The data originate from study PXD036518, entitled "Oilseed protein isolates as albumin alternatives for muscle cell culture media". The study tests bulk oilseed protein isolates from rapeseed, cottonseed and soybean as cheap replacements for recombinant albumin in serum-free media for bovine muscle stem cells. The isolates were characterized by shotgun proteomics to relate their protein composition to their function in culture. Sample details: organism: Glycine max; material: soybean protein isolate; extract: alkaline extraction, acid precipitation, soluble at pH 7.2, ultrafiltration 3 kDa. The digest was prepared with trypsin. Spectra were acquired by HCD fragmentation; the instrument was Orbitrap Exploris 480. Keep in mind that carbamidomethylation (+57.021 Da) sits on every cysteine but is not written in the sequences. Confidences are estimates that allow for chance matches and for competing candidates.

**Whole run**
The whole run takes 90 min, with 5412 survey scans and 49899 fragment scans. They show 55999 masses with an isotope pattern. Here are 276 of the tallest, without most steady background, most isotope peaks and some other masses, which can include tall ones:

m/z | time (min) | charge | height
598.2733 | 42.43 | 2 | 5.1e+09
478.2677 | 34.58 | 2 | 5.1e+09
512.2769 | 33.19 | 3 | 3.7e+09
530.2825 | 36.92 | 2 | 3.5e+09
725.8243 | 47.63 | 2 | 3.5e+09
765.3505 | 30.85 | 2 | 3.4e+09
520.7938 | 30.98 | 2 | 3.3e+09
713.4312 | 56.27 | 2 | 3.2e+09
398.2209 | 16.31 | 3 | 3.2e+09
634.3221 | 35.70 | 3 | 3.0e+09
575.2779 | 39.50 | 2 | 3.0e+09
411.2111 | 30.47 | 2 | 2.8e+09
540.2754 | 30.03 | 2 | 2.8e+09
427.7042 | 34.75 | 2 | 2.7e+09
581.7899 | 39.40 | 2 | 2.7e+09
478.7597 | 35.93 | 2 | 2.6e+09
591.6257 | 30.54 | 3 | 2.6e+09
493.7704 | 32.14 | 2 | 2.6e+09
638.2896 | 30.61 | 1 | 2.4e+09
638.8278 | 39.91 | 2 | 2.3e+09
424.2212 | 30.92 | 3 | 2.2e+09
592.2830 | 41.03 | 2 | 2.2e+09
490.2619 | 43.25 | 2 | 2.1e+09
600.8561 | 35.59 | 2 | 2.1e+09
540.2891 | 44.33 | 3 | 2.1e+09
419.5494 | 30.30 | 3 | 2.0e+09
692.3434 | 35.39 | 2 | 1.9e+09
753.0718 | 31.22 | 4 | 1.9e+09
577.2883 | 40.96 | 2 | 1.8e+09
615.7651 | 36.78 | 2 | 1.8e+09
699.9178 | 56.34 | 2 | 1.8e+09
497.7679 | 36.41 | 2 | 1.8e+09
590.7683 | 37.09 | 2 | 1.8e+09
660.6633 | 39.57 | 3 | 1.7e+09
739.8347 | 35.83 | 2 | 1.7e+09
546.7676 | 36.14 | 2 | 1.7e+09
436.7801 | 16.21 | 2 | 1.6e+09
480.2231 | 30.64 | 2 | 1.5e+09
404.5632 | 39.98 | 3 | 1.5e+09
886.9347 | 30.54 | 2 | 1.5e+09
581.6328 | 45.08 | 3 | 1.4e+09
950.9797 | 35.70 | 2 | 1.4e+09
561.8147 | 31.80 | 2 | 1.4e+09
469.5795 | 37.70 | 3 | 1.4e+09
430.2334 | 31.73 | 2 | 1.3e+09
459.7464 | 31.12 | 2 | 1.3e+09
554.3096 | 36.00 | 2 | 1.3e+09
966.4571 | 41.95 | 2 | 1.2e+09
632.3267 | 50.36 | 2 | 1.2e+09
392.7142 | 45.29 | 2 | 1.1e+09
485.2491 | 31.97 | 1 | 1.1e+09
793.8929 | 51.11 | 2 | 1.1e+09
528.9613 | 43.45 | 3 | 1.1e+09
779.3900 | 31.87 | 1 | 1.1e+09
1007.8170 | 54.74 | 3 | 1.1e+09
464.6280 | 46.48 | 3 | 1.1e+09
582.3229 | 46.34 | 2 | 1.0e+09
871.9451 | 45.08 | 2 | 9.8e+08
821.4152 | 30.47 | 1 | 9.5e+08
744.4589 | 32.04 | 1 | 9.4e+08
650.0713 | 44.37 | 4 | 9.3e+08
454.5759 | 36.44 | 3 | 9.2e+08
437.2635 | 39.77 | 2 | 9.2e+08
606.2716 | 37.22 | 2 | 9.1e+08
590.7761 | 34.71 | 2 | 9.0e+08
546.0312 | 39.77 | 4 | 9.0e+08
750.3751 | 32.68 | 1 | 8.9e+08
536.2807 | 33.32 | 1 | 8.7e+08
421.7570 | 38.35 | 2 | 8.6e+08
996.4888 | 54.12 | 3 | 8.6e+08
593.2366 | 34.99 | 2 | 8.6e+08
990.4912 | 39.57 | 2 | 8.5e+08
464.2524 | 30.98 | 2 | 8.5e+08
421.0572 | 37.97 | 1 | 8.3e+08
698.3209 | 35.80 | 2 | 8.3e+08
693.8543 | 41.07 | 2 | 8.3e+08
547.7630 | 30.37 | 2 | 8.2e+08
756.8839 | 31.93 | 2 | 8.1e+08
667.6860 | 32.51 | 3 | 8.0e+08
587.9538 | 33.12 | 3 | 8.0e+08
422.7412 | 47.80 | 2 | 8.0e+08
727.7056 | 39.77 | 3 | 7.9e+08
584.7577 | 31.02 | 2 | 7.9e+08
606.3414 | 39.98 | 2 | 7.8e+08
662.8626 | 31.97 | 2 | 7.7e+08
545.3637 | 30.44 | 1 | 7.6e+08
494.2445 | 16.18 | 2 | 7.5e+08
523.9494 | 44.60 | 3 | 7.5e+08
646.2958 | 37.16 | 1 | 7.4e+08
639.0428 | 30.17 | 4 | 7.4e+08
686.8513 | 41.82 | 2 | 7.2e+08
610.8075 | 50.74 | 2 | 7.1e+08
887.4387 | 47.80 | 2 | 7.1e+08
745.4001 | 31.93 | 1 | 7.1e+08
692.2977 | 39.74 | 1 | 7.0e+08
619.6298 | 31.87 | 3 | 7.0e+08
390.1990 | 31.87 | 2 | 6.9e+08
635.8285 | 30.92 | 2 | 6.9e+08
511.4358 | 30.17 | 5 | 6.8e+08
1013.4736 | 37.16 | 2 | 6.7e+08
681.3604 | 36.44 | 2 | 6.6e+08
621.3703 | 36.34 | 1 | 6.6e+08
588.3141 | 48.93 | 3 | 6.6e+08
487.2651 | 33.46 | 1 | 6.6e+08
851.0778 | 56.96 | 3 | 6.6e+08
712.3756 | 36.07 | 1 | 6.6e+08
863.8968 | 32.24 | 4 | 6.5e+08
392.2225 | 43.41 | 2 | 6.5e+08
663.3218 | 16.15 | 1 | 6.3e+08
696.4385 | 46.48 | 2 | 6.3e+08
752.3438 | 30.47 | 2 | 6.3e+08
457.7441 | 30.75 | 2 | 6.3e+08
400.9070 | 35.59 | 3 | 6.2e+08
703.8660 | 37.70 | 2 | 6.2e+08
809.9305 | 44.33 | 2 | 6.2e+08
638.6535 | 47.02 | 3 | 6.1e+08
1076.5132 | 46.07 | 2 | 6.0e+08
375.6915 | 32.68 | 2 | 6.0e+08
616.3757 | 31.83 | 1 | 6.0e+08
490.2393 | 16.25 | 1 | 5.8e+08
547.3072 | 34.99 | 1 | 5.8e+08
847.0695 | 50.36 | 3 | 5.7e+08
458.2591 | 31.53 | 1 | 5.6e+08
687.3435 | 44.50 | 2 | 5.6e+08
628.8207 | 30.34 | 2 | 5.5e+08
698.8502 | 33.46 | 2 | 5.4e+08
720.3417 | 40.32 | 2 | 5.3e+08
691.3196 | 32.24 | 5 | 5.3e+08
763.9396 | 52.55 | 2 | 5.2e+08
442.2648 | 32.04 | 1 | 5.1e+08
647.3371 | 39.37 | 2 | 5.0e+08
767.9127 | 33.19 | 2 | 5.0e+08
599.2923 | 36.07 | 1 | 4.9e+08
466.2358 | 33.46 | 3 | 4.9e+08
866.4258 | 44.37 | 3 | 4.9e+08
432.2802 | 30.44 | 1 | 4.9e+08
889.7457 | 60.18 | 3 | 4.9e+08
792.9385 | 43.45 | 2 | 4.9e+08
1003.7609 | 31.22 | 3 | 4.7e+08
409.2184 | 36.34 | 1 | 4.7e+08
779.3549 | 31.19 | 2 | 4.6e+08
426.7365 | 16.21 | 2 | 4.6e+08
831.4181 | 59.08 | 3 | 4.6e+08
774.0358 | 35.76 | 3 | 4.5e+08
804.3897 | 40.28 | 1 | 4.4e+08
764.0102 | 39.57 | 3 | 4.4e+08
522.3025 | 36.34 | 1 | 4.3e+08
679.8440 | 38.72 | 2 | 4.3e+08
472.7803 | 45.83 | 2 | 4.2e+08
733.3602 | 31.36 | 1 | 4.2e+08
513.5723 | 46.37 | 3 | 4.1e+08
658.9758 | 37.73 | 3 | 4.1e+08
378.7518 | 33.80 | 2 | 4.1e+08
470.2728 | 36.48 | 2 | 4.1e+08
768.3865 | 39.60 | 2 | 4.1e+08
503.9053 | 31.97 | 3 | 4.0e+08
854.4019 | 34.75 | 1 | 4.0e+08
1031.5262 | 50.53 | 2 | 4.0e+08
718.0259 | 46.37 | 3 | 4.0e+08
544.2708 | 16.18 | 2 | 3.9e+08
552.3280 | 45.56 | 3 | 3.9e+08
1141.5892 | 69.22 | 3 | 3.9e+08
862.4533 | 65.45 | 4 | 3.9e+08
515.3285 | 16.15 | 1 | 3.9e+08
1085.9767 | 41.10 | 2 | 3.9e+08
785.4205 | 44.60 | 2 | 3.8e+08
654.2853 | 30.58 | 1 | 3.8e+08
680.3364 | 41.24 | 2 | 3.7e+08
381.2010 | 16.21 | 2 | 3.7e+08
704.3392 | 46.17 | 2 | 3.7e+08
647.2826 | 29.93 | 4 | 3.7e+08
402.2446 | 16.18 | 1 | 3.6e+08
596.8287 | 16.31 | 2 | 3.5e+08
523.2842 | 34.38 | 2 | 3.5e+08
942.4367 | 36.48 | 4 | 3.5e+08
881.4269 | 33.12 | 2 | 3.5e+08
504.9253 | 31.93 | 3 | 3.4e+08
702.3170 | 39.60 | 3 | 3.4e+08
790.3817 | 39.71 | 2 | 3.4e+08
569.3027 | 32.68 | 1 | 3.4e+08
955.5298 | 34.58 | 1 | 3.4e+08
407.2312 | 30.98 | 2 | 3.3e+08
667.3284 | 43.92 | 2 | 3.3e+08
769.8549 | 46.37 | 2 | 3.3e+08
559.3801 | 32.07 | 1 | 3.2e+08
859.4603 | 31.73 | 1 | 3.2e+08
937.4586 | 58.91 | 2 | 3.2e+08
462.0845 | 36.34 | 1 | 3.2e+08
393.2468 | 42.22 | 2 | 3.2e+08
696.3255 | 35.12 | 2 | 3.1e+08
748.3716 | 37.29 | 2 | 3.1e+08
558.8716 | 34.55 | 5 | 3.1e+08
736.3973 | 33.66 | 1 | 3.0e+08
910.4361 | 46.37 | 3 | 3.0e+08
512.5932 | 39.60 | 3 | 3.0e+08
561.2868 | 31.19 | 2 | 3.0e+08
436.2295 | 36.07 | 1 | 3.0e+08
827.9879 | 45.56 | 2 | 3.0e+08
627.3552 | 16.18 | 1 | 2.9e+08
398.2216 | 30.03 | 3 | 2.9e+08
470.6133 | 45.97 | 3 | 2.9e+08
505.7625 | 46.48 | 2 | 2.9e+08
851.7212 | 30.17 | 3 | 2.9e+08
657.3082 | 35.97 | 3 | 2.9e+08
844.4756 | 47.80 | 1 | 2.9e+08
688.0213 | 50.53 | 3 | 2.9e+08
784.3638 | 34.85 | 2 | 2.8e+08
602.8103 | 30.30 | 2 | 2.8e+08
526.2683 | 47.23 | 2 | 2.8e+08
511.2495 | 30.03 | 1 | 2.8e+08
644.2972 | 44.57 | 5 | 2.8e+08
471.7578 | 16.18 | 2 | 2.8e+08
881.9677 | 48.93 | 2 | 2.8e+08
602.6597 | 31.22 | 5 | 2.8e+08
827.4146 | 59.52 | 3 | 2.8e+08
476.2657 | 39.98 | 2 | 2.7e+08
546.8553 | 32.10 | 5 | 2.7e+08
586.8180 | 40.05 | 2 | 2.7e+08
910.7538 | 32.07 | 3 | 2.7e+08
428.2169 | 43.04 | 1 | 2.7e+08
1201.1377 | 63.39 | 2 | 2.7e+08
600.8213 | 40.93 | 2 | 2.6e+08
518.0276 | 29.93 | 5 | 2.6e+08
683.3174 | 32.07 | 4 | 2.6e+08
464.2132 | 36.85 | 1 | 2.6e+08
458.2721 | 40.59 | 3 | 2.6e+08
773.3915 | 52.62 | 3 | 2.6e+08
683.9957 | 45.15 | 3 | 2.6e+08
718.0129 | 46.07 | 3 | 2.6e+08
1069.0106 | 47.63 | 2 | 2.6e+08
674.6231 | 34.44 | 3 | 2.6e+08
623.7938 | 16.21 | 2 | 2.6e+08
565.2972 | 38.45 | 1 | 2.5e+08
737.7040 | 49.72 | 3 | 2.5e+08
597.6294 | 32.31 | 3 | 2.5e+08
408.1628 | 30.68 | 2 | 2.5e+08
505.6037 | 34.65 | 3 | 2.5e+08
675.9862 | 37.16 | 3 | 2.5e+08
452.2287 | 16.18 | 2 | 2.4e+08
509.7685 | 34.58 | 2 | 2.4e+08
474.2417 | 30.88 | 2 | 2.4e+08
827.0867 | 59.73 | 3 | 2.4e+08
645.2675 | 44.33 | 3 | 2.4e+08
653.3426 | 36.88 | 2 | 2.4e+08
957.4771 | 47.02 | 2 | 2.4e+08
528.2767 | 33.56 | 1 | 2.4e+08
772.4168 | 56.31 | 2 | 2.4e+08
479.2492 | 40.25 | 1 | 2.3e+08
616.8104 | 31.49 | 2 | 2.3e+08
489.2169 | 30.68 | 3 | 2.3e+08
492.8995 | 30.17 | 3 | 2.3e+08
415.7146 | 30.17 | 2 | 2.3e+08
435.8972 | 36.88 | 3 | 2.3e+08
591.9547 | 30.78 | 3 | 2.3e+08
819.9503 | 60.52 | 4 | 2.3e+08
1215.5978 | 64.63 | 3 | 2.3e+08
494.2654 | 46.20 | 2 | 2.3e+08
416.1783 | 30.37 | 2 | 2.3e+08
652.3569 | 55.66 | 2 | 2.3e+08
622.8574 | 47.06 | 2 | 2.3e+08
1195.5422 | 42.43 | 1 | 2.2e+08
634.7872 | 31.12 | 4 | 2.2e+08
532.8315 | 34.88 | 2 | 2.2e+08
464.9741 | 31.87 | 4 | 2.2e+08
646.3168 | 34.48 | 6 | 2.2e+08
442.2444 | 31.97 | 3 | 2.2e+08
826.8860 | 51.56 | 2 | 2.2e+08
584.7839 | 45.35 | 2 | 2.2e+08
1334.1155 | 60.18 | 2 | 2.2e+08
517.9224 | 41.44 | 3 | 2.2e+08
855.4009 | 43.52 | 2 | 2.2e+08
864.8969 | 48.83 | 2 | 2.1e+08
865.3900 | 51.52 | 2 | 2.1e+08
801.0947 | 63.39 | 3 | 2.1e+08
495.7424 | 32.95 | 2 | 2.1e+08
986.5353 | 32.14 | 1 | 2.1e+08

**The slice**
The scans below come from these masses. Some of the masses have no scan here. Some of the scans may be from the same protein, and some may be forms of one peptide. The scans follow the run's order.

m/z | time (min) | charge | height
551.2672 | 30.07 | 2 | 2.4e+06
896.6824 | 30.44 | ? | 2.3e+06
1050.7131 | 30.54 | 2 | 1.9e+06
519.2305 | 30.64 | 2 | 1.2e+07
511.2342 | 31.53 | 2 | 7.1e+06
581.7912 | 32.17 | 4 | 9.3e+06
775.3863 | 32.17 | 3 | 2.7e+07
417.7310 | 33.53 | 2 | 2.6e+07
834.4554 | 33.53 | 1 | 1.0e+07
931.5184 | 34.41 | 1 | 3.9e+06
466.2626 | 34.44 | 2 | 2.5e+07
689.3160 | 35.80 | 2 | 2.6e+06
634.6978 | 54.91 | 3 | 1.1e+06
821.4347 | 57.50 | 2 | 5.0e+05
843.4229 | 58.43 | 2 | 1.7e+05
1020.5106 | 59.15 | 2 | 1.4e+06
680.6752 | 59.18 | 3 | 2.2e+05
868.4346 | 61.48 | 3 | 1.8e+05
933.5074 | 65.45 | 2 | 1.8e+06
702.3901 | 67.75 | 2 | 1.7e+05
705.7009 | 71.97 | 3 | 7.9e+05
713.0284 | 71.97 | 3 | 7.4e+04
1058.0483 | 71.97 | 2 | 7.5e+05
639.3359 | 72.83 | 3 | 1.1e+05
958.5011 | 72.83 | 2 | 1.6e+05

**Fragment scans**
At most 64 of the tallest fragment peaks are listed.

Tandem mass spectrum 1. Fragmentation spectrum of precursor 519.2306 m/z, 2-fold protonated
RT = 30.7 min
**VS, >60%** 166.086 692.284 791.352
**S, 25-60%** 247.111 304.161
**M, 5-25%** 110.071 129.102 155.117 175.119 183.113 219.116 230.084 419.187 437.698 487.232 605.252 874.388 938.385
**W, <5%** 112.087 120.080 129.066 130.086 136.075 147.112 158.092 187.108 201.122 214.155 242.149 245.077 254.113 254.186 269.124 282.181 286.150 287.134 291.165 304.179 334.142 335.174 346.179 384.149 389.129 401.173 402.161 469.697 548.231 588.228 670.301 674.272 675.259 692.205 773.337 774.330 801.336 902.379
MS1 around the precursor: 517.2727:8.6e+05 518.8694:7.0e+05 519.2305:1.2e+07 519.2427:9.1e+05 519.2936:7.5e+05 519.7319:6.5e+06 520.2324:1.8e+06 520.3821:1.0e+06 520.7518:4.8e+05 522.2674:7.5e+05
Peptide matches:
- VM[Oxidation]VSGEDER | 0.99
Protein: Seed biotin-containing protein SBP65 (SBP65, Q39846)
Peak labels:
m/z 112.087: imm R-NH3
m/z 158.092: y1-NH3
m/z 175.119: y1
m/z 183.113: b2-CH4SO
m/z 187.108: int. VS
m/z 219.116: a2
m/z 245.077: int. ED
m/z 247.111: b2
m/z 282.181: b3-CH4SO
m/z 286.150: y2-H2O
m/z 287.134: y2-NH3
m/z 304.161: y2
m/z 334.142: int. M[Oxidation]VS
m/z 346.179: b3
m/z 389.129: int. SGED
m/z 402.161: y3-NH3
m/z 419.187: y3
m/z 437.698: y8-CH4SO^2
m/z 469.697: y8^2
m/z 487.232: precursor-CH4SO^2
m/z 548.231: y4
m/z 588.228: y5-NH3
m/z 605.252: y5
m/z 670.301: b7-CH4SO
m/z 674.272: y6-H2O
m/z 675.259: y6-NH3
m/z 692.284: y6
m/z 773.337: y7-H2O
m/z 774.330: y7-NH3
m/z 791.352: y7
m/z 874.388: y8-CH4SO
m/z 938.385: y8

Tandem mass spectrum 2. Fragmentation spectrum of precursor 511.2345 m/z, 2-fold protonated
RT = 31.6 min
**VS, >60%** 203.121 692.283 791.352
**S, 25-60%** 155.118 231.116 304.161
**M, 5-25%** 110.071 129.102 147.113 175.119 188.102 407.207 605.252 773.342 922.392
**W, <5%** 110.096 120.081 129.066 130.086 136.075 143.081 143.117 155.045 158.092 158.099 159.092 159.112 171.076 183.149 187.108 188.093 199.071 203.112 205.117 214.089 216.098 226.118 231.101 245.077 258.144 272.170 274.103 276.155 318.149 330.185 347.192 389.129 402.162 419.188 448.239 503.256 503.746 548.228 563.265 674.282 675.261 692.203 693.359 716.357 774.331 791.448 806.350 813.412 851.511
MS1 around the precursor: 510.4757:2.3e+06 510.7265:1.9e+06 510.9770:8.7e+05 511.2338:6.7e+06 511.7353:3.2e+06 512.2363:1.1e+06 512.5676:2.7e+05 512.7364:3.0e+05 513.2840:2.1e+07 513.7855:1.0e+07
Relative to scan 1, the neutral mass is about 15.99 Da lighter. The peaks in common include that scan's y1, y2, y3, y4, y5, y6 and y7. Shifted by that mass: scan 1's b2 to 231.116, b3 to 330.185, y8 to 922.392.
Peptide matches:
- VMVSGEDER | 0.99
Protein: Seed biotin-containing protein SBP65 (SBP65, Q39846)
Peak labels:
m/z 158.092: y1-NH3
m/z 159.112: int. VS-CO
m/z 175.119: y1
m/z 187.108: int. VS
m/z 203.121: a2
m/z 231.116: b2
m/z 245.077: int. ED
m/z 274.103: int. SGE
m/z 304.161: y2
m/z 318.149: int. MVS
m/z 330.185: b3
m/z 389.129: int. SGED
m/z 402.162: y3-NH3
m/z 419.188: y3
m/z 548.228: y4
m/z 605.252: y5
m/z 675.261: y6-NH3
m/z 692.283: y6
m/z 773.342: y7-H2O
m/z 774.331: y7-NH3
m/z 791.352: y7
m/z 922.392: y8

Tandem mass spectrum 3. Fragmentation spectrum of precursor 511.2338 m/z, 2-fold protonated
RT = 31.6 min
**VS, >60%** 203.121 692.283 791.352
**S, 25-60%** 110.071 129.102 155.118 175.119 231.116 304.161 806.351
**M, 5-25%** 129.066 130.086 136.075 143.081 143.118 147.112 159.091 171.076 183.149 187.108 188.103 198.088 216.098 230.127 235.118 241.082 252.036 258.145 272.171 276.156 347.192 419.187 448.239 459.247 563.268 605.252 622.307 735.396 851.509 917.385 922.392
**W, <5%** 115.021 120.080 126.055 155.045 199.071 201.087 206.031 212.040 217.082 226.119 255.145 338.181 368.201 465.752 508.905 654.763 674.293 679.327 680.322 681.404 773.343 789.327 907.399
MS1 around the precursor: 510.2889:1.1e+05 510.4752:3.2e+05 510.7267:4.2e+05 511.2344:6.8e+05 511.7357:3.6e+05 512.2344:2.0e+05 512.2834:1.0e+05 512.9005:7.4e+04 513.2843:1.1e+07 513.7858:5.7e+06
Same precursor as scan 2 and at about the same time. The peaks in common include that scan's b2, y1, y2, y3, y5, y6, y7 and y8.
Peptide matches:
- VMVSGEDER | 0.99
Protein: Seed biotin-containing protein SBP65 (SBP65, Q39846)
Peak labels:
m/z 175.119: y1
m/z 187.108: int. VS
m/z 203.121: a2
m/z 231.116: b2
m/z 304.161: y2
m/z 419.187: y3
m/z 605.252: y5
m/z 692.283: y6
m/z 773.343: y7-H2O
m/z 791.352: y7
m/z 922.392: y8

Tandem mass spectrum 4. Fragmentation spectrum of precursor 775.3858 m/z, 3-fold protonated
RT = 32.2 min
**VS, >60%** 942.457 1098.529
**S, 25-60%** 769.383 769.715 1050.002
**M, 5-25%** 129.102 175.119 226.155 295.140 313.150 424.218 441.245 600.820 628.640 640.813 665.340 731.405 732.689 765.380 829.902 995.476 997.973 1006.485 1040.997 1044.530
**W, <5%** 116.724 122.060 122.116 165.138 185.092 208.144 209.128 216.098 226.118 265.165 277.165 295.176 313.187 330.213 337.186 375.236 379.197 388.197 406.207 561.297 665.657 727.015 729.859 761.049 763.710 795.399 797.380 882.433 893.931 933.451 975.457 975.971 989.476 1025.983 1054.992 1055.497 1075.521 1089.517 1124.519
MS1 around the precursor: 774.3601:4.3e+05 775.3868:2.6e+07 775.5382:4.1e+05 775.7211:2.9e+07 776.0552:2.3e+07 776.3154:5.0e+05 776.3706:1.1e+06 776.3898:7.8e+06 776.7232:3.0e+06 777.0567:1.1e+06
Peptide matches:
- KPSQPQEAEERPSEGIGETVR | 0.99
Protein: Seed biotin-containing protein SBP65 (SBP65, Q39846)
Peak labels:
m/z 175.119: y1
m/z 185.092: int. PS
m/z 208.144: b2-H2O
m/z 209.128: b2-NH3
m/z 216.098: int. SQ
m/z 226.118: int. QP
m/z 226.155: b2
m/z 295.140: int. PSQ-H2O
m/z 295.176: b3-H2O
m/z 313.150: int. PSQ
m/z 313.187: b3
m/z 375.236: y3
m/z 424.218: b4-NH3
m/z 441.245: b4
m/z 561.297: y5
m/z 600.820: y11^2
m/z 640.813: b11^2
m/z 665.340: y12^2
m/z 729.859: y13^2
m/z 731.405: y7
m/z 732.689: y20^3
m/z 765.380: y14^2
m/z 769.383: precursor-H2O^3
m/z 769.715: precursor-NH3^3
m/z 795.399: b7
m/z 797.380: b14^2
m/z 829.902: y15^2
m/z 882.433: b16^2
m/z 893.931: y16^2
m/z 933.451: y17-H2O^2
m/z 942.457: y17^2
m/z 975.457: b18^2
m/z 995.476: b9
m/z 997.973: y18-NH3^2
m/z 1006.485: y18^2
m/z 1025.983: b19^2
m/z 1040.997: y19-H2O^2
m/z 1044.530: y10
m/z 1050.002: y19^2
m/z 1075.521: b20^2
m/z 1089.517: y20-H2O^2
m/z 1098.529: y20^2
m/z 1124.519: b10

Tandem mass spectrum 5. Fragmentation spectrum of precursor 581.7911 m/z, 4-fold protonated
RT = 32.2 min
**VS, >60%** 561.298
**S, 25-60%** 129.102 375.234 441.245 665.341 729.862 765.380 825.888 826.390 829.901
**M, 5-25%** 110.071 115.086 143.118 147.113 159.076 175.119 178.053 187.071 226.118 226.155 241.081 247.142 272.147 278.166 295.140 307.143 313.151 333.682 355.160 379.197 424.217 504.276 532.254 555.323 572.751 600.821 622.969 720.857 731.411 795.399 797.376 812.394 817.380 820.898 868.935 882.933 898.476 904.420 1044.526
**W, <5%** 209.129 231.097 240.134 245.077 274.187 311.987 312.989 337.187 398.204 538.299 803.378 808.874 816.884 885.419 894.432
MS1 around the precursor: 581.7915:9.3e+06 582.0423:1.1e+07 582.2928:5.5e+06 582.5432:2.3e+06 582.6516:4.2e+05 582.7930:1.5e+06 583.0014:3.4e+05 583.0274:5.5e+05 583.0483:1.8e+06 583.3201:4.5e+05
Same neutral mass as scan 4, at another charge and at about the same time. The peaks in common include scan 4's y5, y7, y10, y11^2, y12^2, y13^2, y14^2 and y15^2.
Peptide matches:
- KPSQPQEAEERPSEGIGETVR | 0.99
Protein: Seed biotin-containing protein SBP65 (SBP65, Q39846)
Peak labels:
m/z 159.076: int. EG-CO
m/z 175.119: y1
m/z 187.071: int. EG
m/z 209.129: b2-NH3
m/z 226.118: int. QP
m/z 226.155: b2
m/z 231.097: int. ET
m/z 272.147: y5-H2O^2
m/z 274.187: y2
m/z 295.140: int. PSQ-H2O
m/z 313.151: int. PSQ
m/z 333.682: b6^2
m/z 355.160: int. PQE
m/z 375.234: y3
m/z 398.204: b7^2
m/z 424.217: b4-NH3
m/z 441.245: b4
m/z 504.276: y4
m/z 538.299: b5
m/z 561.298: y5
m/z 600.821: y11^2
m/z 665.341: y12^2
m/z 720.857: y13-H2O^2
m/z 729.862: y13^2
m/z 731.411: y7
m/z 765.380: y14^2
m/z 795.399: b7
m/z 797.376: b14^2
m/z 816.884: b15-H2O^2
m/z 817.380: b15-NH3^2
m/z 820.898: y15-H2O^2
m/z 825.888: b15^2
m/z 826.390: b15^2 isotope
m/z 829.901: y15^2
m/z 885.419: y16-NH3^2
m/z 1044.526: y10

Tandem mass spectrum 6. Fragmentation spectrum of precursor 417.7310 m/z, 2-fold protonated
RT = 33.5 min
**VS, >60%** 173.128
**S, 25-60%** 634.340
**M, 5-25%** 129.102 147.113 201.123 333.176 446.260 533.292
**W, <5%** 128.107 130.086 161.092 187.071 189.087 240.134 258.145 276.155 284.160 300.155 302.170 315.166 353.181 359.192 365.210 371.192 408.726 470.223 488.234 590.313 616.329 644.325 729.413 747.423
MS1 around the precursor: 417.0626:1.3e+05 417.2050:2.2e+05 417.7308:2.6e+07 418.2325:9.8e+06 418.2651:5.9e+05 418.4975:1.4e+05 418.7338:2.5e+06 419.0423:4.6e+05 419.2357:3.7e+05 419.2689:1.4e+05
Peptide matches:
- SLTSIGEK | 0.99
Protein: Seed biotin-containing protein SBP65 (SBP65, Q39846)
Peak labels:
m/z 129.102: y1-H2O
m/z 130.086: y1-NH3
m/z 147.113: y1
m/z 161.092: int. TS-CO
m/z 173.128: a2
m/z 187.071: int. GE
m/z 189.087: int. TS
m/z 201.123: b2
m/z 258.145: y2-H2O
m/z 276.155: y2
m/z 284.160: b3-H2O
m/z 300.155: int. IGE
m/z 302.170: b3
m/z 315.166: y3-H2O
m/z 333.176: y3
m/z 359.192: int. TSIG
m/z 365.210: y7-H2O^2
m/z 371.192: b4-H2O
m/z 408.726: precursor-H2O^2
m/z 446.260: y4
m/z 533.292: y5
m/z 616.329: y6-H2O
m/z 634.340: y6
m/z 729.413: y7-H2O
m/z 747.423: y7

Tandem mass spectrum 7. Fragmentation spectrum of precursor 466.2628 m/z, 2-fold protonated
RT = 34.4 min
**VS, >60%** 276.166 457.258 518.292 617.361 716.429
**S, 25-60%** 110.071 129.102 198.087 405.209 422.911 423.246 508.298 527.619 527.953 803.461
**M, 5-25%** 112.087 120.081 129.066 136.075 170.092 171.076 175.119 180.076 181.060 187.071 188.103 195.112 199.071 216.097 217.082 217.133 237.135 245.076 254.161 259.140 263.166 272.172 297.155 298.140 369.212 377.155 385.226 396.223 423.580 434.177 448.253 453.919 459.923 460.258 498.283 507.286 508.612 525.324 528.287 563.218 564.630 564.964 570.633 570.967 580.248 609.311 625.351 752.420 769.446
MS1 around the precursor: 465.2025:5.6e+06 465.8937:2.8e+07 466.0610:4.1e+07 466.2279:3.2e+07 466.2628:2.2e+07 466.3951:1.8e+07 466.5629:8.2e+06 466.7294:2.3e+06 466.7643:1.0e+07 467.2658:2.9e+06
Peptide matches:
- QSVVLETR | 0.99
Protein: Seed biotin-containing protein SBP65 (SBP65, Q39846)
Peak labels:
m/z 112.087: imm R-NH3
m/z 175.119: y1
m/z 188.103: a2
m/z 198.087: b2-H2O
m/z 199.071: b2-NH3
m/z 216.097: b2
m/z 259.140: y2-NH3
m/z 276.166: y2
m/z 297.155: b3-H2O
m/z 298.140: b3-NH3
m/z 396.223: b4-H2O
m/z 405.209: y3
m/z 457.258: precursor-H2O^2
m/z 518.292: y4
m/z 617.361: y5
m/z 716.429: y6
m/z 803.461: y7

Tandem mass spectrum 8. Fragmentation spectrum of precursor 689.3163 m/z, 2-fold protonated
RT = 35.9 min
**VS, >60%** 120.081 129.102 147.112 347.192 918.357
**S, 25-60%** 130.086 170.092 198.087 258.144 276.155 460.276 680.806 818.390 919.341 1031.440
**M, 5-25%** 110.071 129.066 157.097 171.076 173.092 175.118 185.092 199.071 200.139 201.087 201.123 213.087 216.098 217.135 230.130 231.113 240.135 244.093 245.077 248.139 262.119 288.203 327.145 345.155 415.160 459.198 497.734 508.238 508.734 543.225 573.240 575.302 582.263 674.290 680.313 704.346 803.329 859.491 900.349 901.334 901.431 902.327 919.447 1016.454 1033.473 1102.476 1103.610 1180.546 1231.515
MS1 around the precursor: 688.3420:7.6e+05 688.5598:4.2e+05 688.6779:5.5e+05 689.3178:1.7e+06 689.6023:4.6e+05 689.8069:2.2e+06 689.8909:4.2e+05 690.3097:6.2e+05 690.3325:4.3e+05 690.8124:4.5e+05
Peptide matches: not identified

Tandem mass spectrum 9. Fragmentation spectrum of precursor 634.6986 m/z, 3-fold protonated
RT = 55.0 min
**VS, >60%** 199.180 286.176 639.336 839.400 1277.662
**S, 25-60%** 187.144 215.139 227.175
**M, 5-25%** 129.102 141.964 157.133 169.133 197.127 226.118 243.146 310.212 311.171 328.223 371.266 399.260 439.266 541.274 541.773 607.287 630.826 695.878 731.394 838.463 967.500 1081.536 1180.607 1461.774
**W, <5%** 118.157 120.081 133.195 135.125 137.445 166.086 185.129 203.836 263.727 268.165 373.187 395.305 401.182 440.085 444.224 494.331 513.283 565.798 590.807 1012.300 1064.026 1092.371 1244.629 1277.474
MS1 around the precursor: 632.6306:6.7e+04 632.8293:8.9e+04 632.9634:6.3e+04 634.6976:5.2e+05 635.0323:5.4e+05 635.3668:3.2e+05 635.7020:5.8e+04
Peptide matches: not identified

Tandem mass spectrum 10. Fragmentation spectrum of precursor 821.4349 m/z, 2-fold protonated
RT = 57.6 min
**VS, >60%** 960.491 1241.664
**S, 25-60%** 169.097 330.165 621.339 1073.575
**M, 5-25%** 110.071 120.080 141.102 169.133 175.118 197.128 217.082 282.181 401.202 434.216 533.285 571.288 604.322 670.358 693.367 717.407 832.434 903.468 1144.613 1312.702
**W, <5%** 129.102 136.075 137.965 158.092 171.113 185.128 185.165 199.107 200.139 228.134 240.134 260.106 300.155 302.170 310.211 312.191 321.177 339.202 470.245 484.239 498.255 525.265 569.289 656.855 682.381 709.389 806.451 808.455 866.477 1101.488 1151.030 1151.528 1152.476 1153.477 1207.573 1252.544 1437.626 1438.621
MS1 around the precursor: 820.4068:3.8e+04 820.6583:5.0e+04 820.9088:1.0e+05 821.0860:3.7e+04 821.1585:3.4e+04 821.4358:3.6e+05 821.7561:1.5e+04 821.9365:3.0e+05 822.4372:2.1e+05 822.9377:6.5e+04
Peptide matches:
- TDLAPAIGADLAVMQR | 0.99
Protein: Urease accessory protein G (EU3, C6T9B1)
Peak labels:
m/z 141.102: int. AP-CO
m/z 158.092: y1-NH3
m/z 169.097: int. AP
m/z 171.113: int. IG
m/z 175.118: y1
m/z 185.128: int. LA
m/z 217.082: b2
m/z 240.134: int. APA
m/z 260.106: int. MQ
m/z 282.181: int. LAP
m/z 300.155: int. DLA
m/z 302.170: a3
m/z 330.165: b3
m/z 339.202: int. PAIG
m/z 401.202: b4
m/z 434.216: y3
m/z 498.255: b5
m/z 525.265: int. PAIGAD
m/z 533.285: y4
m/z 569.289: b6
m/z 604.322: y5
m/z 621.339: y12^2
m/z 656.855: y13^2
m/z 682.381: b7
m/z 717.407: y6
m/z 832.434: y7
m/z 903.468: y8
m/z 960.491: y9
m/z 1073.575: y10
m/z 1144.613: y11
m/z 1241.664: y12
m/z 1312.702: y13
Further peaks fit a co-eluting peptide: TPLMQVPVLVDLNGNHLWVNCEQHYSSK, 4+, precursor 820.41. Ions: b2 199.107, b3 312.191, y3 321.177, y4 484.239, b5 571.288, b6 670.358, b8 866.477, y9 1152.476, y11 1437.626

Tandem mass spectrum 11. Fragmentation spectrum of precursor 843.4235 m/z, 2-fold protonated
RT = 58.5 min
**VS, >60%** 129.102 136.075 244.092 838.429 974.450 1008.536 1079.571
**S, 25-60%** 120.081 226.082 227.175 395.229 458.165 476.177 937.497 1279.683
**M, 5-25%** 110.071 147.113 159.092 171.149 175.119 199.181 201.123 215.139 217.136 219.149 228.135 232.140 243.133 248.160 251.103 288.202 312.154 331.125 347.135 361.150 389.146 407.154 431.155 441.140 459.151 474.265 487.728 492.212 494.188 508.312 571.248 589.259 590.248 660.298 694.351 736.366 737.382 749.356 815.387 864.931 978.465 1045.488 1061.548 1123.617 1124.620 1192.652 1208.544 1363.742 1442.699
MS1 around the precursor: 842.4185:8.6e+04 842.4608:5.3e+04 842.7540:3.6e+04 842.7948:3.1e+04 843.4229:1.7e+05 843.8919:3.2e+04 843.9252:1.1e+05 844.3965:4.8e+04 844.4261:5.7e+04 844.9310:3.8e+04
Peptide matches:
- ENYSLAAVTNDIFTK | 0.99
Protein: Urease accessory protein G (EU3, C6T9B1)
Peak labels:
m/z 120.081: imm F
m/z 129.102: y1-H2O
m/z 136.075: imm Y
m/z 147.113: y1
m/z 201.123: int. SL
m/z 226.082: b2-H2O
m/z 244.092: b2
m/z 248.160: y2
m/z 251.103: int. YS
m/z 331.125: int. TND
m/z 389.146: b3-H2O
m/z 395.229: y3
m/z 407.154: b3
m/z 476.177: b4-H2O
m/z 494.188: b4
m/z 508.312: y4
m/z 589.259: b5-H2O
m/z 590.248: b5-NH3
m/z 660.298: b6-H2O
m/z 737.382: y6
m/z 838.429: y7
m/z 937.497: y8
m/z 1008.536: y9
m/z 1045.488: b10-H2O
m/z 1079.571: y10
m/z 1192.652: y11
m/z 1279.683: y12

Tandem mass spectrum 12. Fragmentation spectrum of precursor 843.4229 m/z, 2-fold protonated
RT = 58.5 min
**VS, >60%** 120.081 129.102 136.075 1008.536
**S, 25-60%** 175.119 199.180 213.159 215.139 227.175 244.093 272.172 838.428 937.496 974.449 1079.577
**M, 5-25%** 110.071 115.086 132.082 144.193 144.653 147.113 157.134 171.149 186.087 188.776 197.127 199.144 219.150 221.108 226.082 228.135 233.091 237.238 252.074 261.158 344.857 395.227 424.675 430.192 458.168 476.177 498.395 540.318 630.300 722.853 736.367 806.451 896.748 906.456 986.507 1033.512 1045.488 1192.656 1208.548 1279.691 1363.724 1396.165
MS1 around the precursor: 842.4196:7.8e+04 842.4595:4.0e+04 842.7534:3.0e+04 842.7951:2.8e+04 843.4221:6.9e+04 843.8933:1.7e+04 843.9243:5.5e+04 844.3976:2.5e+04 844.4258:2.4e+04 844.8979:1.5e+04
Same precursor as scan 11 and at about the same time. Shared peaks include that scan's y1, y3, y7, y8, y9, y10, y11 and y12.
Peptide matches:
- ENYSLAAVTNDIFTK | 0.99
Protein: Urease accessory protein G (EU3, C6T9B1)
Peak labels:
m/z 120.081: imm F
m/z 129.102: y1-H2O
m/z 136.075: imm Y
m/z 147.113: y1
m/z 226.082: b2-H2O
m/z 244.093: b2
m/z 395.227: y3
m/z 430.192: int. VTND
m/z 476.177: b4-H2O
m/z 838.428: y7
m/z 937.496: y8
m/z 1008.536: y9
m/z 1045.488: b10-H2O
m/z 1079.577: y10
m/z 1192.656: y11
m/z 1279.691: y12

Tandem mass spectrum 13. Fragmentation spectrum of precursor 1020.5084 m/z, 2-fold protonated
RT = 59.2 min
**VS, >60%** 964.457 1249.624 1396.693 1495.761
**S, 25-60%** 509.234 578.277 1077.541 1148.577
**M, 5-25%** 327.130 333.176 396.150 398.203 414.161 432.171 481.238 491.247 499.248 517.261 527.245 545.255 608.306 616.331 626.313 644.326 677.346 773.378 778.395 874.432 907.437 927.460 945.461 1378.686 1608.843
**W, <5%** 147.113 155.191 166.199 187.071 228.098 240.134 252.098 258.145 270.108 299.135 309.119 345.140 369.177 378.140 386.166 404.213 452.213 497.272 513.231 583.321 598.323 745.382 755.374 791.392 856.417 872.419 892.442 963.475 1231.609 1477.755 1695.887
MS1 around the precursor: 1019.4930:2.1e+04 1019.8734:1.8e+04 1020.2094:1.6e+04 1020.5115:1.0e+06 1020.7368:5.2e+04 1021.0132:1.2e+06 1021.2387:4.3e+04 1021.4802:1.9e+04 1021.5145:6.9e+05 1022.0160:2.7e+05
Peptide matches:
- EGTGSIVFTAIGETVSSAGEK | 0.99
Protein: Seed biotin-containing protein SBP65 (SBP65, Q39846)
Peak labels:
m/z 147.113: y1
m/z 187.071: b2
m/z 258.145: y2-H2O
m/z 270.108: b3-H2O
m/z 327.130: b4-H2O
m/z 333.176: y3
m/z 345.140: b4
m/z 404.213: y4
m/z 414.161: b5-H2O
m/z 432.171: b5
m/z 491.247: y5
m/z 517.261: a6
m/z 527.245: b6-H2O
m/z 545.255: b6
m/z 578.277: y6
m/z 616.331: a7
m/z 626.313: b7-H2O
m/z 644.326: b7
m/z 677.346: y7
m/z 773.378: b8-H2O
m/z 778.395: y8
m/z 791.392: b8
m/z 874.432: b9-H2O
m/z 892.442: b9
m/z 907.437: y9
m/z 945.461: b10-H2O
m/z 963.475: b10
m/z 964.457: y10
m/z 1077.541: y11
m/z 1148.577: y12
m/z 1231.609: y13-H2O
m/z 1249.624: y13
m/z 1378.686: y14-H2O
m/z 1396.693: y14
m/z 1477.755: y15-H2O
m/z 1495.761: y15
m/z 1608.843: y16
m/z 1695.887: y17

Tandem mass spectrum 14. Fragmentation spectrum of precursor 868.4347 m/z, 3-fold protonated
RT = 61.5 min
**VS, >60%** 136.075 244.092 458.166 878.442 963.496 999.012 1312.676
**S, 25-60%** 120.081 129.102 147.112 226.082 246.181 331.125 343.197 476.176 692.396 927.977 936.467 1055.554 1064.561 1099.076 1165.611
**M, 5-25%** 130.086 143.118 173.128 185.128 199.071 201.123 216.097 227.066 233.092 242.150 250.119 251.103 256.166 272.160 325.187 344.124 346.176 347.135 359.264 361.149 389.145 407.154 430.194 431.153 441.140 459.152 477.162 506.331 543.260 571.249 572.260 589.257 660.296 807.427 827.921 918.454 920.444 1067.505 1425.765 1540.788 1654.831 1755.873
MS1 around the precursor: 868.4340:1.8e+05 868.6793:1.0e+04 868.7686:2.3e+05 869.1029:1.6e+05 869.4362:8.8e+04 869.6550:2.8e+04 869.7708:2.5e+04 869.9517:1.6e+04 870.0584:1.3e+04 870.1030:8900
Relative to scan 11, this peptide measures about 917.45 Da heavier. Recurring here: scan 11's b2, b3 and y1. Shifted by that mass: scan 11's y2 to 1165.611 (y10 here), y3 to 1312.676 (y11 here), y4 to 1425.765 (y12 here), y6 to 1654.831 (y14 here), y7 to 1755.873 (y15 here).
Peptide matches:
- ENYSLAAVTNDIFTKEDGEFLVK | 0.99
Protein: Urease accessory protein G (EU3, C6T9B1)
Peak labels:
m/z 120.081: imm F
m/z 129.102: y1-H2O
m/z 130.086: y1-NH3
m/z 136.075: imm Y
m/z 147.112: y1
m/z 173.128: int. SL-CO
m/z 185.128: int. LA
m/z 201.123: int. SL
m/z 216.097: a2
m/z 226.082: b2-H2O
m/z 227.066: b2-NH3
m/z 233.092: int. YS-H2O
m/z 242.150: int. AAV
m/z 244.092: b2
m/z 246.181: y2
m/z 251.103: int. YS
m/z 256.166: int. LAA
m/z 272.160: int. SLA
m/z 331.125: int. TND
m/z 343.197: int. SLAA
m/z 359.264: y3
m/z 389.145: b3-H2O
m/z 407.154: b3
m/z 430.194: int. VTND
m/z 476.176: b4-H2O
m/z 477.162: b4-NH3
m/z 506.331: y4
m/z 589.257: b5-H2O
m/z 660.296: b6-H2O
m/z 692.396: y6
m/z 807.427: y7
m/z 827.921: y14^2
m/z 878.442: y15^2
m/z 918.454: y8-H2O
m/z 927.977: y16^2
m/z 936.467: y8
m/z 963.496: y17^2
m/z 999.012: y18^2
m/z 1055.554: y19^2
m/z 1064.561: y9
m/z 1099.076: y20^2
m/z 1165.611: y10
m/z 1312.676: y11
m/z 1425.765: y12
m/z 1540.788: y13
m/z 1654.831: y14
m/z 1755.873: y15

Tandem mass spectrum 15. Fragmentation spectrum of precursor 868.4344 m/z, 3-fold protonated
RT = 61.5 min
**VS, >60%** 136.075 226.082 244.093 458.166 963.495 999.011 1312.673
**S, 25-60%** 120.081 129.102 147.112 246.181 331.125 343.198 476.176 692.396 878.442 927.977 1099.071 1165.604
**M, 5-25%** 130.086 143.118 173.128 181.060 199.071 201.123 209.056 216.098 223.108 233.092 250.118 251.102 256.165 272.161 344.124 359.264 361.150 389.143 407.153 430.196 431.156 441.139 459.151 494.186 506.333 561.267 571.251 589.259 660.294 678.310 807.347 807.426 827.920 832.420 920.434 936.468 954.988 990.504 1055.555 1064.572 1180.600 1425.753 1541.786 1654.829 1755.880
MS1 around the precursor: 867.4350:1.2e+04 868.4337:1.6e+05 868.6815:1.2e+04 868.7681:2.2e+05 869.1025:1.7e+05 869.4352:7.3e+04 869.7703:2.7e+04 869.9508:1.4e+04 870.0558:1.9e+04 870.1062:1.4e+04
Same precursor as scan 14 and at about the same time. Recurring here: scan 14's y14^2, y15, y15^2, y16^2, y17^2, y18^2, y19^2 and y20^2.
Peptide matches:
- ENYSLAAVTNDIFTKEDGEFLVK | 0.99
Protein: Urease accessory protein G (EU3, C6T9B1)
Peak labels:
m/z 120.081: imm F
m/z 129.102: y1-H2O
m/z 130.086: y1-NH3
m/z 136.075: imm Y
m/z 147.112: y1
m/z 173.128: int. SL-CO
m/z 201.123: int. SL
m/z 216.098: a2
m/z 223.108: int. YS-CO
m/z 226.082: b2-H2O
m/z 233.092: int. YS-H2O
m/z 244.093: b2
m/z 246.181: y2
m/z 251.102: int. YS
m/z 256.165: int. LAA
m/z 272.161: int. SLA
m/z 331.125: int. TND
m/z 343.198: int. SLAA
m/z 359.264: y3
m/z 389.143: b3-H2O
m/z 407.153: b3
m/z 430.196: int. VTND
m/z 476.176: b4-H2O
m/z 494.186: b4
m/z 506.333: y4
m/z 589.259: b5-H2O
m/z 660.294: b6-H2O
m/z 678.310: b6
m/z 692.396: y6
m/z 807.426: y7
m/z 827.920: y14^2
m/z 878.442: y15^2
m/z 927.977: y16^2
m/z 936.468: y8
m/z 954.988: y17-NH3^2
m/z 963.495: y17^2
m/z 990.504: y18-NH3^2
m/z 999.011: y18^2
m/z 1055.555: y19^2
m/z 1064.572: y9
m/z 1099.071: y20^2
m/z 1165.604: y10
m/z 1180.600: y21^2
m/z 1312.673: y11
m/z 1425.753: y12
m/z 1654.829: y14
m/z 1755.880: y15

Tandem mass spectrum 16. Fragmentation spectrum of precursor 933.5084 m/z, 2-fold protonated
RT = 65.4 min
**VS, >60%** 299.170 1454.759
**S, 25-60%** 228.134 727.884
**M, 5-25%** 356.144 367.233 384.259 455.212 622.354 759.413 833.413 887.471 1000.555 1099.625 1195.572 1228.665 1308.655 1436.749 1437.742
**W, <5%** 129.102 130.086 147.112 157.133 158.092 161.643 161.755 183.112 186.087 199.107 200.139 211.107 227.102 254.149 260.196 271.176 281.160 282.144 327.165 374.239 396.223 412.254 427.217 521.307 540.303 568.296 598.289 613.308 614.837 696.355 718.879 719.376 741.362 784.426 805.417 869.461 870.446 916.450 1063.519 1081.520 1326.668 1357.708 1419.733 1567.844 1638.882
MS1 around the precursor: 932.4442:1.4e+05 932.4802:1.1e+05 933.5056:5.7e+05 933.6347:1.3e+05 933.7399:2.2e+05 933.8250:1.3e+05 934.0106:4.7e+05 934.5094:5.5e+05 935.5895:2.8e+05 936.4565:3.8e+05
Peptide matches: no reliable match

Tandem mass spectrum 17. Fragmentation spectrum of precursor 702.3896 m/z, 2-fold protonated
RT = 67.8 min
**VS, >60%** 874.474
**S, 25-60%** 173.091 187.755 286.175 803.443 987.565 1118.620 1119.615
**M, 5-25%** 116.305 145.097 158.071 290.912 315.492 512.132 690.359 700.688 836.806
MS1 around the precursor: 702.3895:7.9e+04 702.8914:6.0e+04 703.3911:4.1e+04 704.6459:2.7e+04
Peptide matches:
- TALMLALCELLR | 0.99
Protein: Urease accessory protein G (EU3, C6T9B1)
Peak labels:
m/z 145.097: a2
m/z 173.091: b2
m/z 286.175: b3
m/z 690.359: y5
m/z 803.443: y6
m/z 874.474: y7
m/z 987.565: y8

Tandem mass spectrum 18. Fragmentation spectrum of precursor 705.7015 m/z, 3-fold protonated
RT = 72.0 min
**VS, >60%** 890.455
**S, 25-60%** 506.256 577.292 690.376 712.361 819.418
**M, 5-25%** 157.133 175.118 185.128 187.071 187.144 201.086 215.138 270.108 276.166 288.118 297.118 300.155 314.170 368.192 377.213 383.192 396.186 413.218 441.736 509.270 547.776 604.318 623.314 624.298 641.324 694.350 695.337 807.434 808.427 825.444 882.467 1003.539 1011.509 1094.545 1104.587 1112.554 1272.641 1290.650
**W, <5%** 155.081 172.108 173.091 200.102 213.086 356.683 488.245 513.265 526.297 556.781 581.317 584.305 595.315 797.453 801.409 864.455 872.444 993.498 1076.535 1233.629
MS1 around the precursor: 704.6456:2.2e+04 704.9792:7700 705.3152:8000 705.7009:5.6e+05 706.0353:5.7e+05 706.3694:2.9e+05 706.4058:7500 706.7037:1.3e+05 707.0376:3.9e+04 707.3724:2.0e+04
Peptide matches:
- QAGGVLDAIGETIAEIAETTR | 0.99
Protein: Seed biotin-containing protein SBP65 (SBP65, Q39846)
Peak labels:
m/z 157.133: int. AI-CO
m/z 172.108: a2
m/z 173.091: int. AE-CO
m/z 175.118: y1
m/z 185.128: int. AI
m/z 187.071: int. DA
m/z 187.144: int. TI-CO
m/z 200.102: b2
m/z 201.086: int. AE
m/z 215.138: int. TI
m/z 270.108: int. GET-H2O
m/z 276.166: y2
m/z 288.118: int. GET
m/z 297.118: b4-NH3
m/z 300.155: int. LDA
m/z 314.170: int. IAE
m/z 377.213: y3
m/z 396.186: b5-NH3
m/z 413.218: b5
m/z 488.245: y4-H2O
m/z 506.256: y4
m/z 509.270: b6-NH3
m/z 526.297: b6
m/z 577.292: y5
m/z 623.314: b7-H2O
m/z 624.298: b7-NH3
m/z 641.324: b7
m/z 690.376: y6
m/z 694.350: b8-H2O
m/z 695.337: b8-NH3
m/z 712.361: b8
m/z 797.453: a9
m/z 801.409: y7-H2O
m/z 807.434: b9-H2O
m/z 819.418: y7
m/z 825.444: b9
m/z 864.455: b10-H2O
m/z 872.444: y8-H2O
m/z 882.467: b10
m/z 890.455: y8
m/z 993.498: b11-H2O
m/z 1003.539: y9
m/z 1011.509: b11
m/z 1094.545: b12-H2O
m/z 1104.587: y10
m/z 1112.554: b12
m/z 1233.629: y11
m/z 1272.641: y12-H2O
m/z 1290.650: y12

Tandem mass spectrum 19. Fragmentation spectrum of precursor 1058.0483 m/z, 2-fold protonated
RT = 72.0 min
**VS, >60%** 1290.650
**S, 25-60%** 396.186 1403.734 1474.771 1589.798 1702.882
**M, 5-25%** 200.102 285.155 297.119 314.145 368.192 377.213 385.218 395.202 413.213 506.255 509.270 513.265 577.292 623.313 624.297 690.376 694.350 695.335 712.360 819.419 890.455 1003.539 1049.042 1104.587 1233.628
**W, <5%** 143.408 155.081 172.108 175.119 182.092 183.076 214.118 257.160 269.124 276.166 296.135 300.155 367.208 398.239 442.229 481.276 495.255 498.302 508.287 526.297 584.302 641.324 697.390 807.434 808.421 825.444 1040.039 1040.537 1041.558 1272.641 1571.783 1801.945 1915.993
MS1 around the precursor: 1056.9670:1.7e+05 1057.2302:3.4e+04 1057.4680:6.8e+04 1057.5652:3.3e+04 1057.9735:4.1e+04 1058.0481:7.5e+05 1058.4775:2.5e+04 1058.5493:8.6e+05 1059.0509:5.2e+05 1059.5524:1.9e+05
Same neutral mass as scan 18, at another charge and at about the same time. Shared peaks include that scan's y5, y6, y7, y8, y9, y10, y11 and y12.
Peptide matches:
- QAGGVLDAIGETIAEIAETTR | 0.99
Protein: Seed biotin-containing protein SBP65 (SBP65, Q39846)
Peak labels:
m/z 172.108: a2
m/z 175.119: y1
m/z 182.092: b2-H2O
m/z 183.076: b2-NH3
m/z 200.102: b2
m/z 214.118: int. GGV
m/z 276.166: y2
m/z 285.155: int. AGGV
m/z 296.135: b4-H2O
m/z 297.119: b4-NH3
m/z 300.155: int. LDA
m/z 314.145: b4
m/z 377.213: y3
m/z 385.218: a5
m/z 395.202: b5-H2O
m/z 396.186: b5-NH3
m/z 413.213: b5
m/z 498.302: a6
m/z 506.255: y4
m/z 508.287: b6-H2O
m/z 509.270: b6-NH3
m/z 526.297: b6
m/z 577.292: y5
m/z 623.313: b7-H2O
m/z 624.297: b7-NH3
m/z 641.324: b7
m/z 690.376: y6
m/z 694.350: b8-H2O
m/z 695.335: b8-NH3
m/z 712.360: b8
m/z 807.434: b9-H2O
m/z 808.421: b9-NH3
m/z 819.419: y7
m/z 825.444: b9
m/z 890.455: y8
m/z 1003.539: y9
m/z 1049.042: precursor-H2O^2
m/z 1104.587: y10
m/z 1233.628: y11
m/z 1272.641: y12-H2O
m/z 1290.650: y12
m/z 1403.734: y13
m/z 1474.771: y14
m/z 1571.783: y15-H2O
m/z 1589.798: y15
m/z 1702.882: y16
m/z 1801.945: y17
m/z 1915.993: y19

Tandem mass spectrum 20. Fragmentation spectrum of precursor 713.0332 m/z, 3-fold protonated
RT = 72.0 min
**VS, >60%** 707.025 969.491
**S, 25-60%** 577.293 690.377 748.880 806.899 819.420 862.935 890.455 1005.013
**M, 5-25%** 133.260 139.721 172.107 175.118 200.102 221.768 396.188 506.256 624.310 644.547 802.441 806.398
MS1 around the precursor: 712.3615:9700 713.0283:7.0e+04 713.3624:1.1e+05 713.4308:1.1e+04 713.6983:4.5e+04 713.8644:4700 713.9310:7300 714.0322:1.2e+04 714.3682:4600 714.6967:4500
Compared with scan 18, the neutral mass is about 22.00 Da heavier. Shared peaks include scan 18's b2, y1, y4, y5, y6, y7 and y8.
Peptide matches:
- QAGGVLDAIGETIAEIAETTR with a sodium ion in place of a proton (+21.982 Da) (unlocalised) | 0.90
Protein: Seed biotin-containing protein SBP65 (SBP65, Q39846)
Peak labels:
m/z 172.107: a2
m/z 175.118: y1
m/z 200.102: b2
m/z 396.188: b5-NH3
m/z 506.256: y4
m/z 577.293: y5
m/z 690.377: y6
m/z 707.025: precursor-H2O^3
m/z 748.880: y14^2
m/z 806.398: y15^2
m/z 806.899: y15^2 isotope
m/z 819.420: y7
m/z 862.935: y16^2
m/z 890.455: y8
m/z 969.491: y19^2
m/z 1005.013: y20^2

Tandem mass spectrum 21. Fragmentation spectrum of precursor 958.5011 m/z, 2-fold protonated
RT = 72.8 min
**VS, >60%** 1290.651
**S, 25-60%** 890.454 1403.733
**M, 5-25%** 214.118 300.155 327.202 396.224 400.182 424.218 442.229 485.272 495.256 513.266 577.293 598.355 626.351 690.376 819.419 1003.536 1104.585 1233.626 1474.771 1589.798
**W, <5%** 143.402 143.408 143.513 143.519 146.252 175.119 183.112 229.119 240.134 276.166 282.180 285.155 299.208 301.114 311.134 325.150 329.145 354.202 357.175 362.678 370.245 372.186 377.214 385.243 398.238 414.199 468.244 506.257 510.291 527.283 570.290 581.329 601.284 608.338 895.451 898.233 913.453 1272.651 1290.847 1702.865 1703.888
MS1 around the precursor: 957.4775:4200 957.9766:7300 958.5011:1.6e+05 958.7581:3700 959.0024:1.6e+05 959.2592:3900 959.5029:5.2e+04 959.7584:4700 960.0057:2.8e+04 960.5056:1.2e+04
Compared with scan 19, this peptide measures about 199.09 Da lighter. The peaks in common include scan 19's y8, y9, y10, y11, y12, y13, y14 and y15. Moved by the same mass: that scan's b5 to 214.118 (b3 here), b6 to 327.202 (b4 here), b7 to 442.229 (b5 here), b8 to 513.266 (b6 here), b9 to 626.351 (b7 here).
Peptide matches:
- GGVLDAIGETIAEIAETTR | 0.99
Protein: Seed biotin-containing protein SBP65 (SBP65, Q39846)
Peak labels:
m/z 175.119: y1
m/z 214.118: b3
m/z 229.119: int. LD
m/z 276.166: y2
m/z 299.208: a4
m/z 300.155: int. LDA
m/z 327.202: b4
m/z 357.175: int. DAIG
m/z 377.214: y3
m/z 424.218: b5-H2O
m/z 442.229: b5
m/z 485.272: a6
m/z 495.256: b6-H2O
m/z 506.257: y4
m/z 513.266: b6
m/z 577.293: y5
m/z 598.355: a7
m/z 608.338: b7-H2O
m/z 626.351: b7
m/z 690.376: y6
m/z 819.419: y7
m/z 890.454: y8
m/z 895.451: b10-H2O
m/z 913.453: b10
m/z 1003.536: y9
m/z 1104.585: y10
m/z 1233.626: y11
m/z 1272.651: y12-H2O
m/z 1290.651: y12
m/z 1403.733: y13
m/z 1474.771: y14
m/z 1589.798: y15

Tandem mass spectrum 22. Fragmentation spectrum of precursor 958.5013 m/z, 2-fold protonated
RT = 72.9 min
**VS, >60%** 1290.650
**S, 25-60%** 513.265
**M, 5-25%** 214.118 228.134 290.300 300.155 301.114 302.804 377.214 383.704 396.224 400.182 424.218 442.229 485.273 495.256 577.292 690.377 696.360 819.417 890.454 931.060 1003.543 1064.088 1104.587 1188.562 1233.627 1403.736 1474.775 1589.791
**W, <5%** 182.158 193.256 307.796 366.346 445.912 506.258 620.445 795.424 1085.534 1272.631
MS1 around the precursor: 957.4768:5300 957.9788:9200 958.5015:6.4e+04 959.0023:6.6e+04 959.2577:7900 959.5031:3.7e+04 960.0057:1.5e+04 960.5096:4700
The same precursor as scan 21 and at about the same time. The peaks in common include scan 21's y8, y9, y10, y11, y12, y13, y14 and y15.
Peptide matches:
- GGVLDAIGETIAEIAETTR | 0.99
Protein: Seed biotin-containing protein SBP65 (SBP65, Q39846)
Peak labels:
m/z 214.118: b3
m/z 300.155: int. LDA
m/z 377.214: y3
m/z 424.218: b5-H2O
m/z 442.229: b5
m/z 485.273: a6
m/z 495.256: b6-H2O
m/z 506.258: y4
m/z 513.265: b6
m/z 577.292: y5
m/z 690.377: y6
m/z 819.417: y7
m/z 890.454: y8
m/z 1003.543: y9
m/z 1104.587: y10
m/z 1233.627: y11
m/z 1272.631: y12-H2O
m/z 1290.650: y12
m/z 1403.736: y13
m/z 1474.775: y14
m/z 1589.791: y15

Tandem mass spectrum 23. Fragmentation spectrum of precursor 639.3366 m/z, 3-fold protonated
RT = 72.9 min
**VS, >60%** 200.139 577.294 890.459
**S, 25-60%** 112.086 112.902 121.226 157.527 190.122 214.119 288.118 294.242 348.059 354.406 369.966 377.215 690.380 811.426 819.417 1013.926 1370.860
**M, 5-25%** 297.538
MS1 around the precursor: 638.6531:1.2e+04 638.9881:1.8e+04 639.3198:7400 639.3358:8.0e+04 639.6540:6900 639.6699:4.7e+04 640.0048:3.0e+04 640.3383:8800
The same neutral mass as scan 22, at another charge and at about the same time. Recurring here: that scan's b3, y3, y5, y6, y7 and y8.
Peptide matches:
- GGVLDAIGETIAEIAETTR | 0.90
Protein: Seed biotin-containing protein SBP65 (SBP65, Q39846)
Peak labels:
m/z 112.086: imm R-NH3
m/z 214.119: b3
m/z 288.118: int. GET
m/z 377.215: y3
m/z 577.294: y5
m/z 690.380: y6
m/z 819.417: y7
m/z 890.459: y8

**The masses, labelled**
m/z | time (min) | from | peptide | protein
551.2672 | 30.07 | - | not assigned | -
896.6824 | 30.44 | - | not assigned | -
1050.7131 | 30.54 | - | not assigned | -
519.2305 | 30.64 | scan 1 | VM[Oxidation]VSGEDER | SBP65
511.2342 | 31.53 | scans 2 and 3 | VMVSGEDER | SBP65
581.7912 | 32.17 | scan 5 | KPSQPQEAEERPSEGIGETVR | SBP65
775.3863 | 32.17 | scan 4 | KPSQPQEAEERPSEGIGETVR | SBP65
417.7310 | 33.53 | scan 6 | SLTSIGEK | SBP65
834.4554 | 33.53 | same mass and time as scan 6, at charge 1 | SLTSIGEK | SBP65
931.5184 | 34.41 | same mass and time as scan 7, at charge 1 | QSVVLETR | SBP65
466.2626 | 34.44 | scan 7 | QSVVLETR | SBP65
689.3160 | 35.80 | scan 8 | not assigned | -
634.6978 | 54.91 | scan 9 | not assigned | -
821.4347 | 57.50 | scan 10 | TDLAPAIGADLAVMQR | EU3
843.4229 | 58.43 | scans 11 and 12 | ENYSLAAVTNDIFTK | EU3
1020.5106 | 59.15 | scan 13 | EGTGSIVFTAIGETVSSAGEK | SBP65
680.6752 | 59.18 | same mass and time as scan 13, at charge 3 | EGTGSIVFTAIGETVSSAGEK | SBP65
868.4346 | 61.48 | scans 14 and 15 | ENYSLAAVTNDIFTKEDGEFLVK | EU3
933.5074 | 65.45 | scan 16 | not assigned | -
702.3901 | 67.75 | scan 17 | TALMLALCELLR | EU3
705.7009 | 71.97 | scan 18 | QAGGVLDAIGETIAEIAETTR | SBP65
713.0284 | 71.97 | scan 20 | QAGGVLDAIGETIAEIAETTR, carrying a sodium ion in place of a proton (+21.982 Da) at an undetermined site | SBP65
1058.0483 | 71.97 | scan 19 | QAGGVLDAIGETIAEIAETTR | SBP65
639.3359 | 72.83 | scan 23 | GGVLDAIGETIAEIAETTR | SBP65
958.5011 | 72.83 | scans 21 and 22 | GGVLDAIGETIAEIAETTR | SBP65

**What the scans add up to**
- Scans 1, 2, 3, 4, 5, 6, 7, 13, 18, 19, 20, 21, 22 and 23: 7 peptides of Seed biotin-containing protein SBP65 (SBP65, Q39846). These scans cover residues 442-462, 478-498, 527-534, 589-618 and 622-629 of its 643 residues.
- Scans 10, 11, 12, 14, 15 and 17: 4 peptides of Urease accessory protein G (EU3, C6T9B1). These scans cover residues 97-131 and 228-243 of its 285 residues.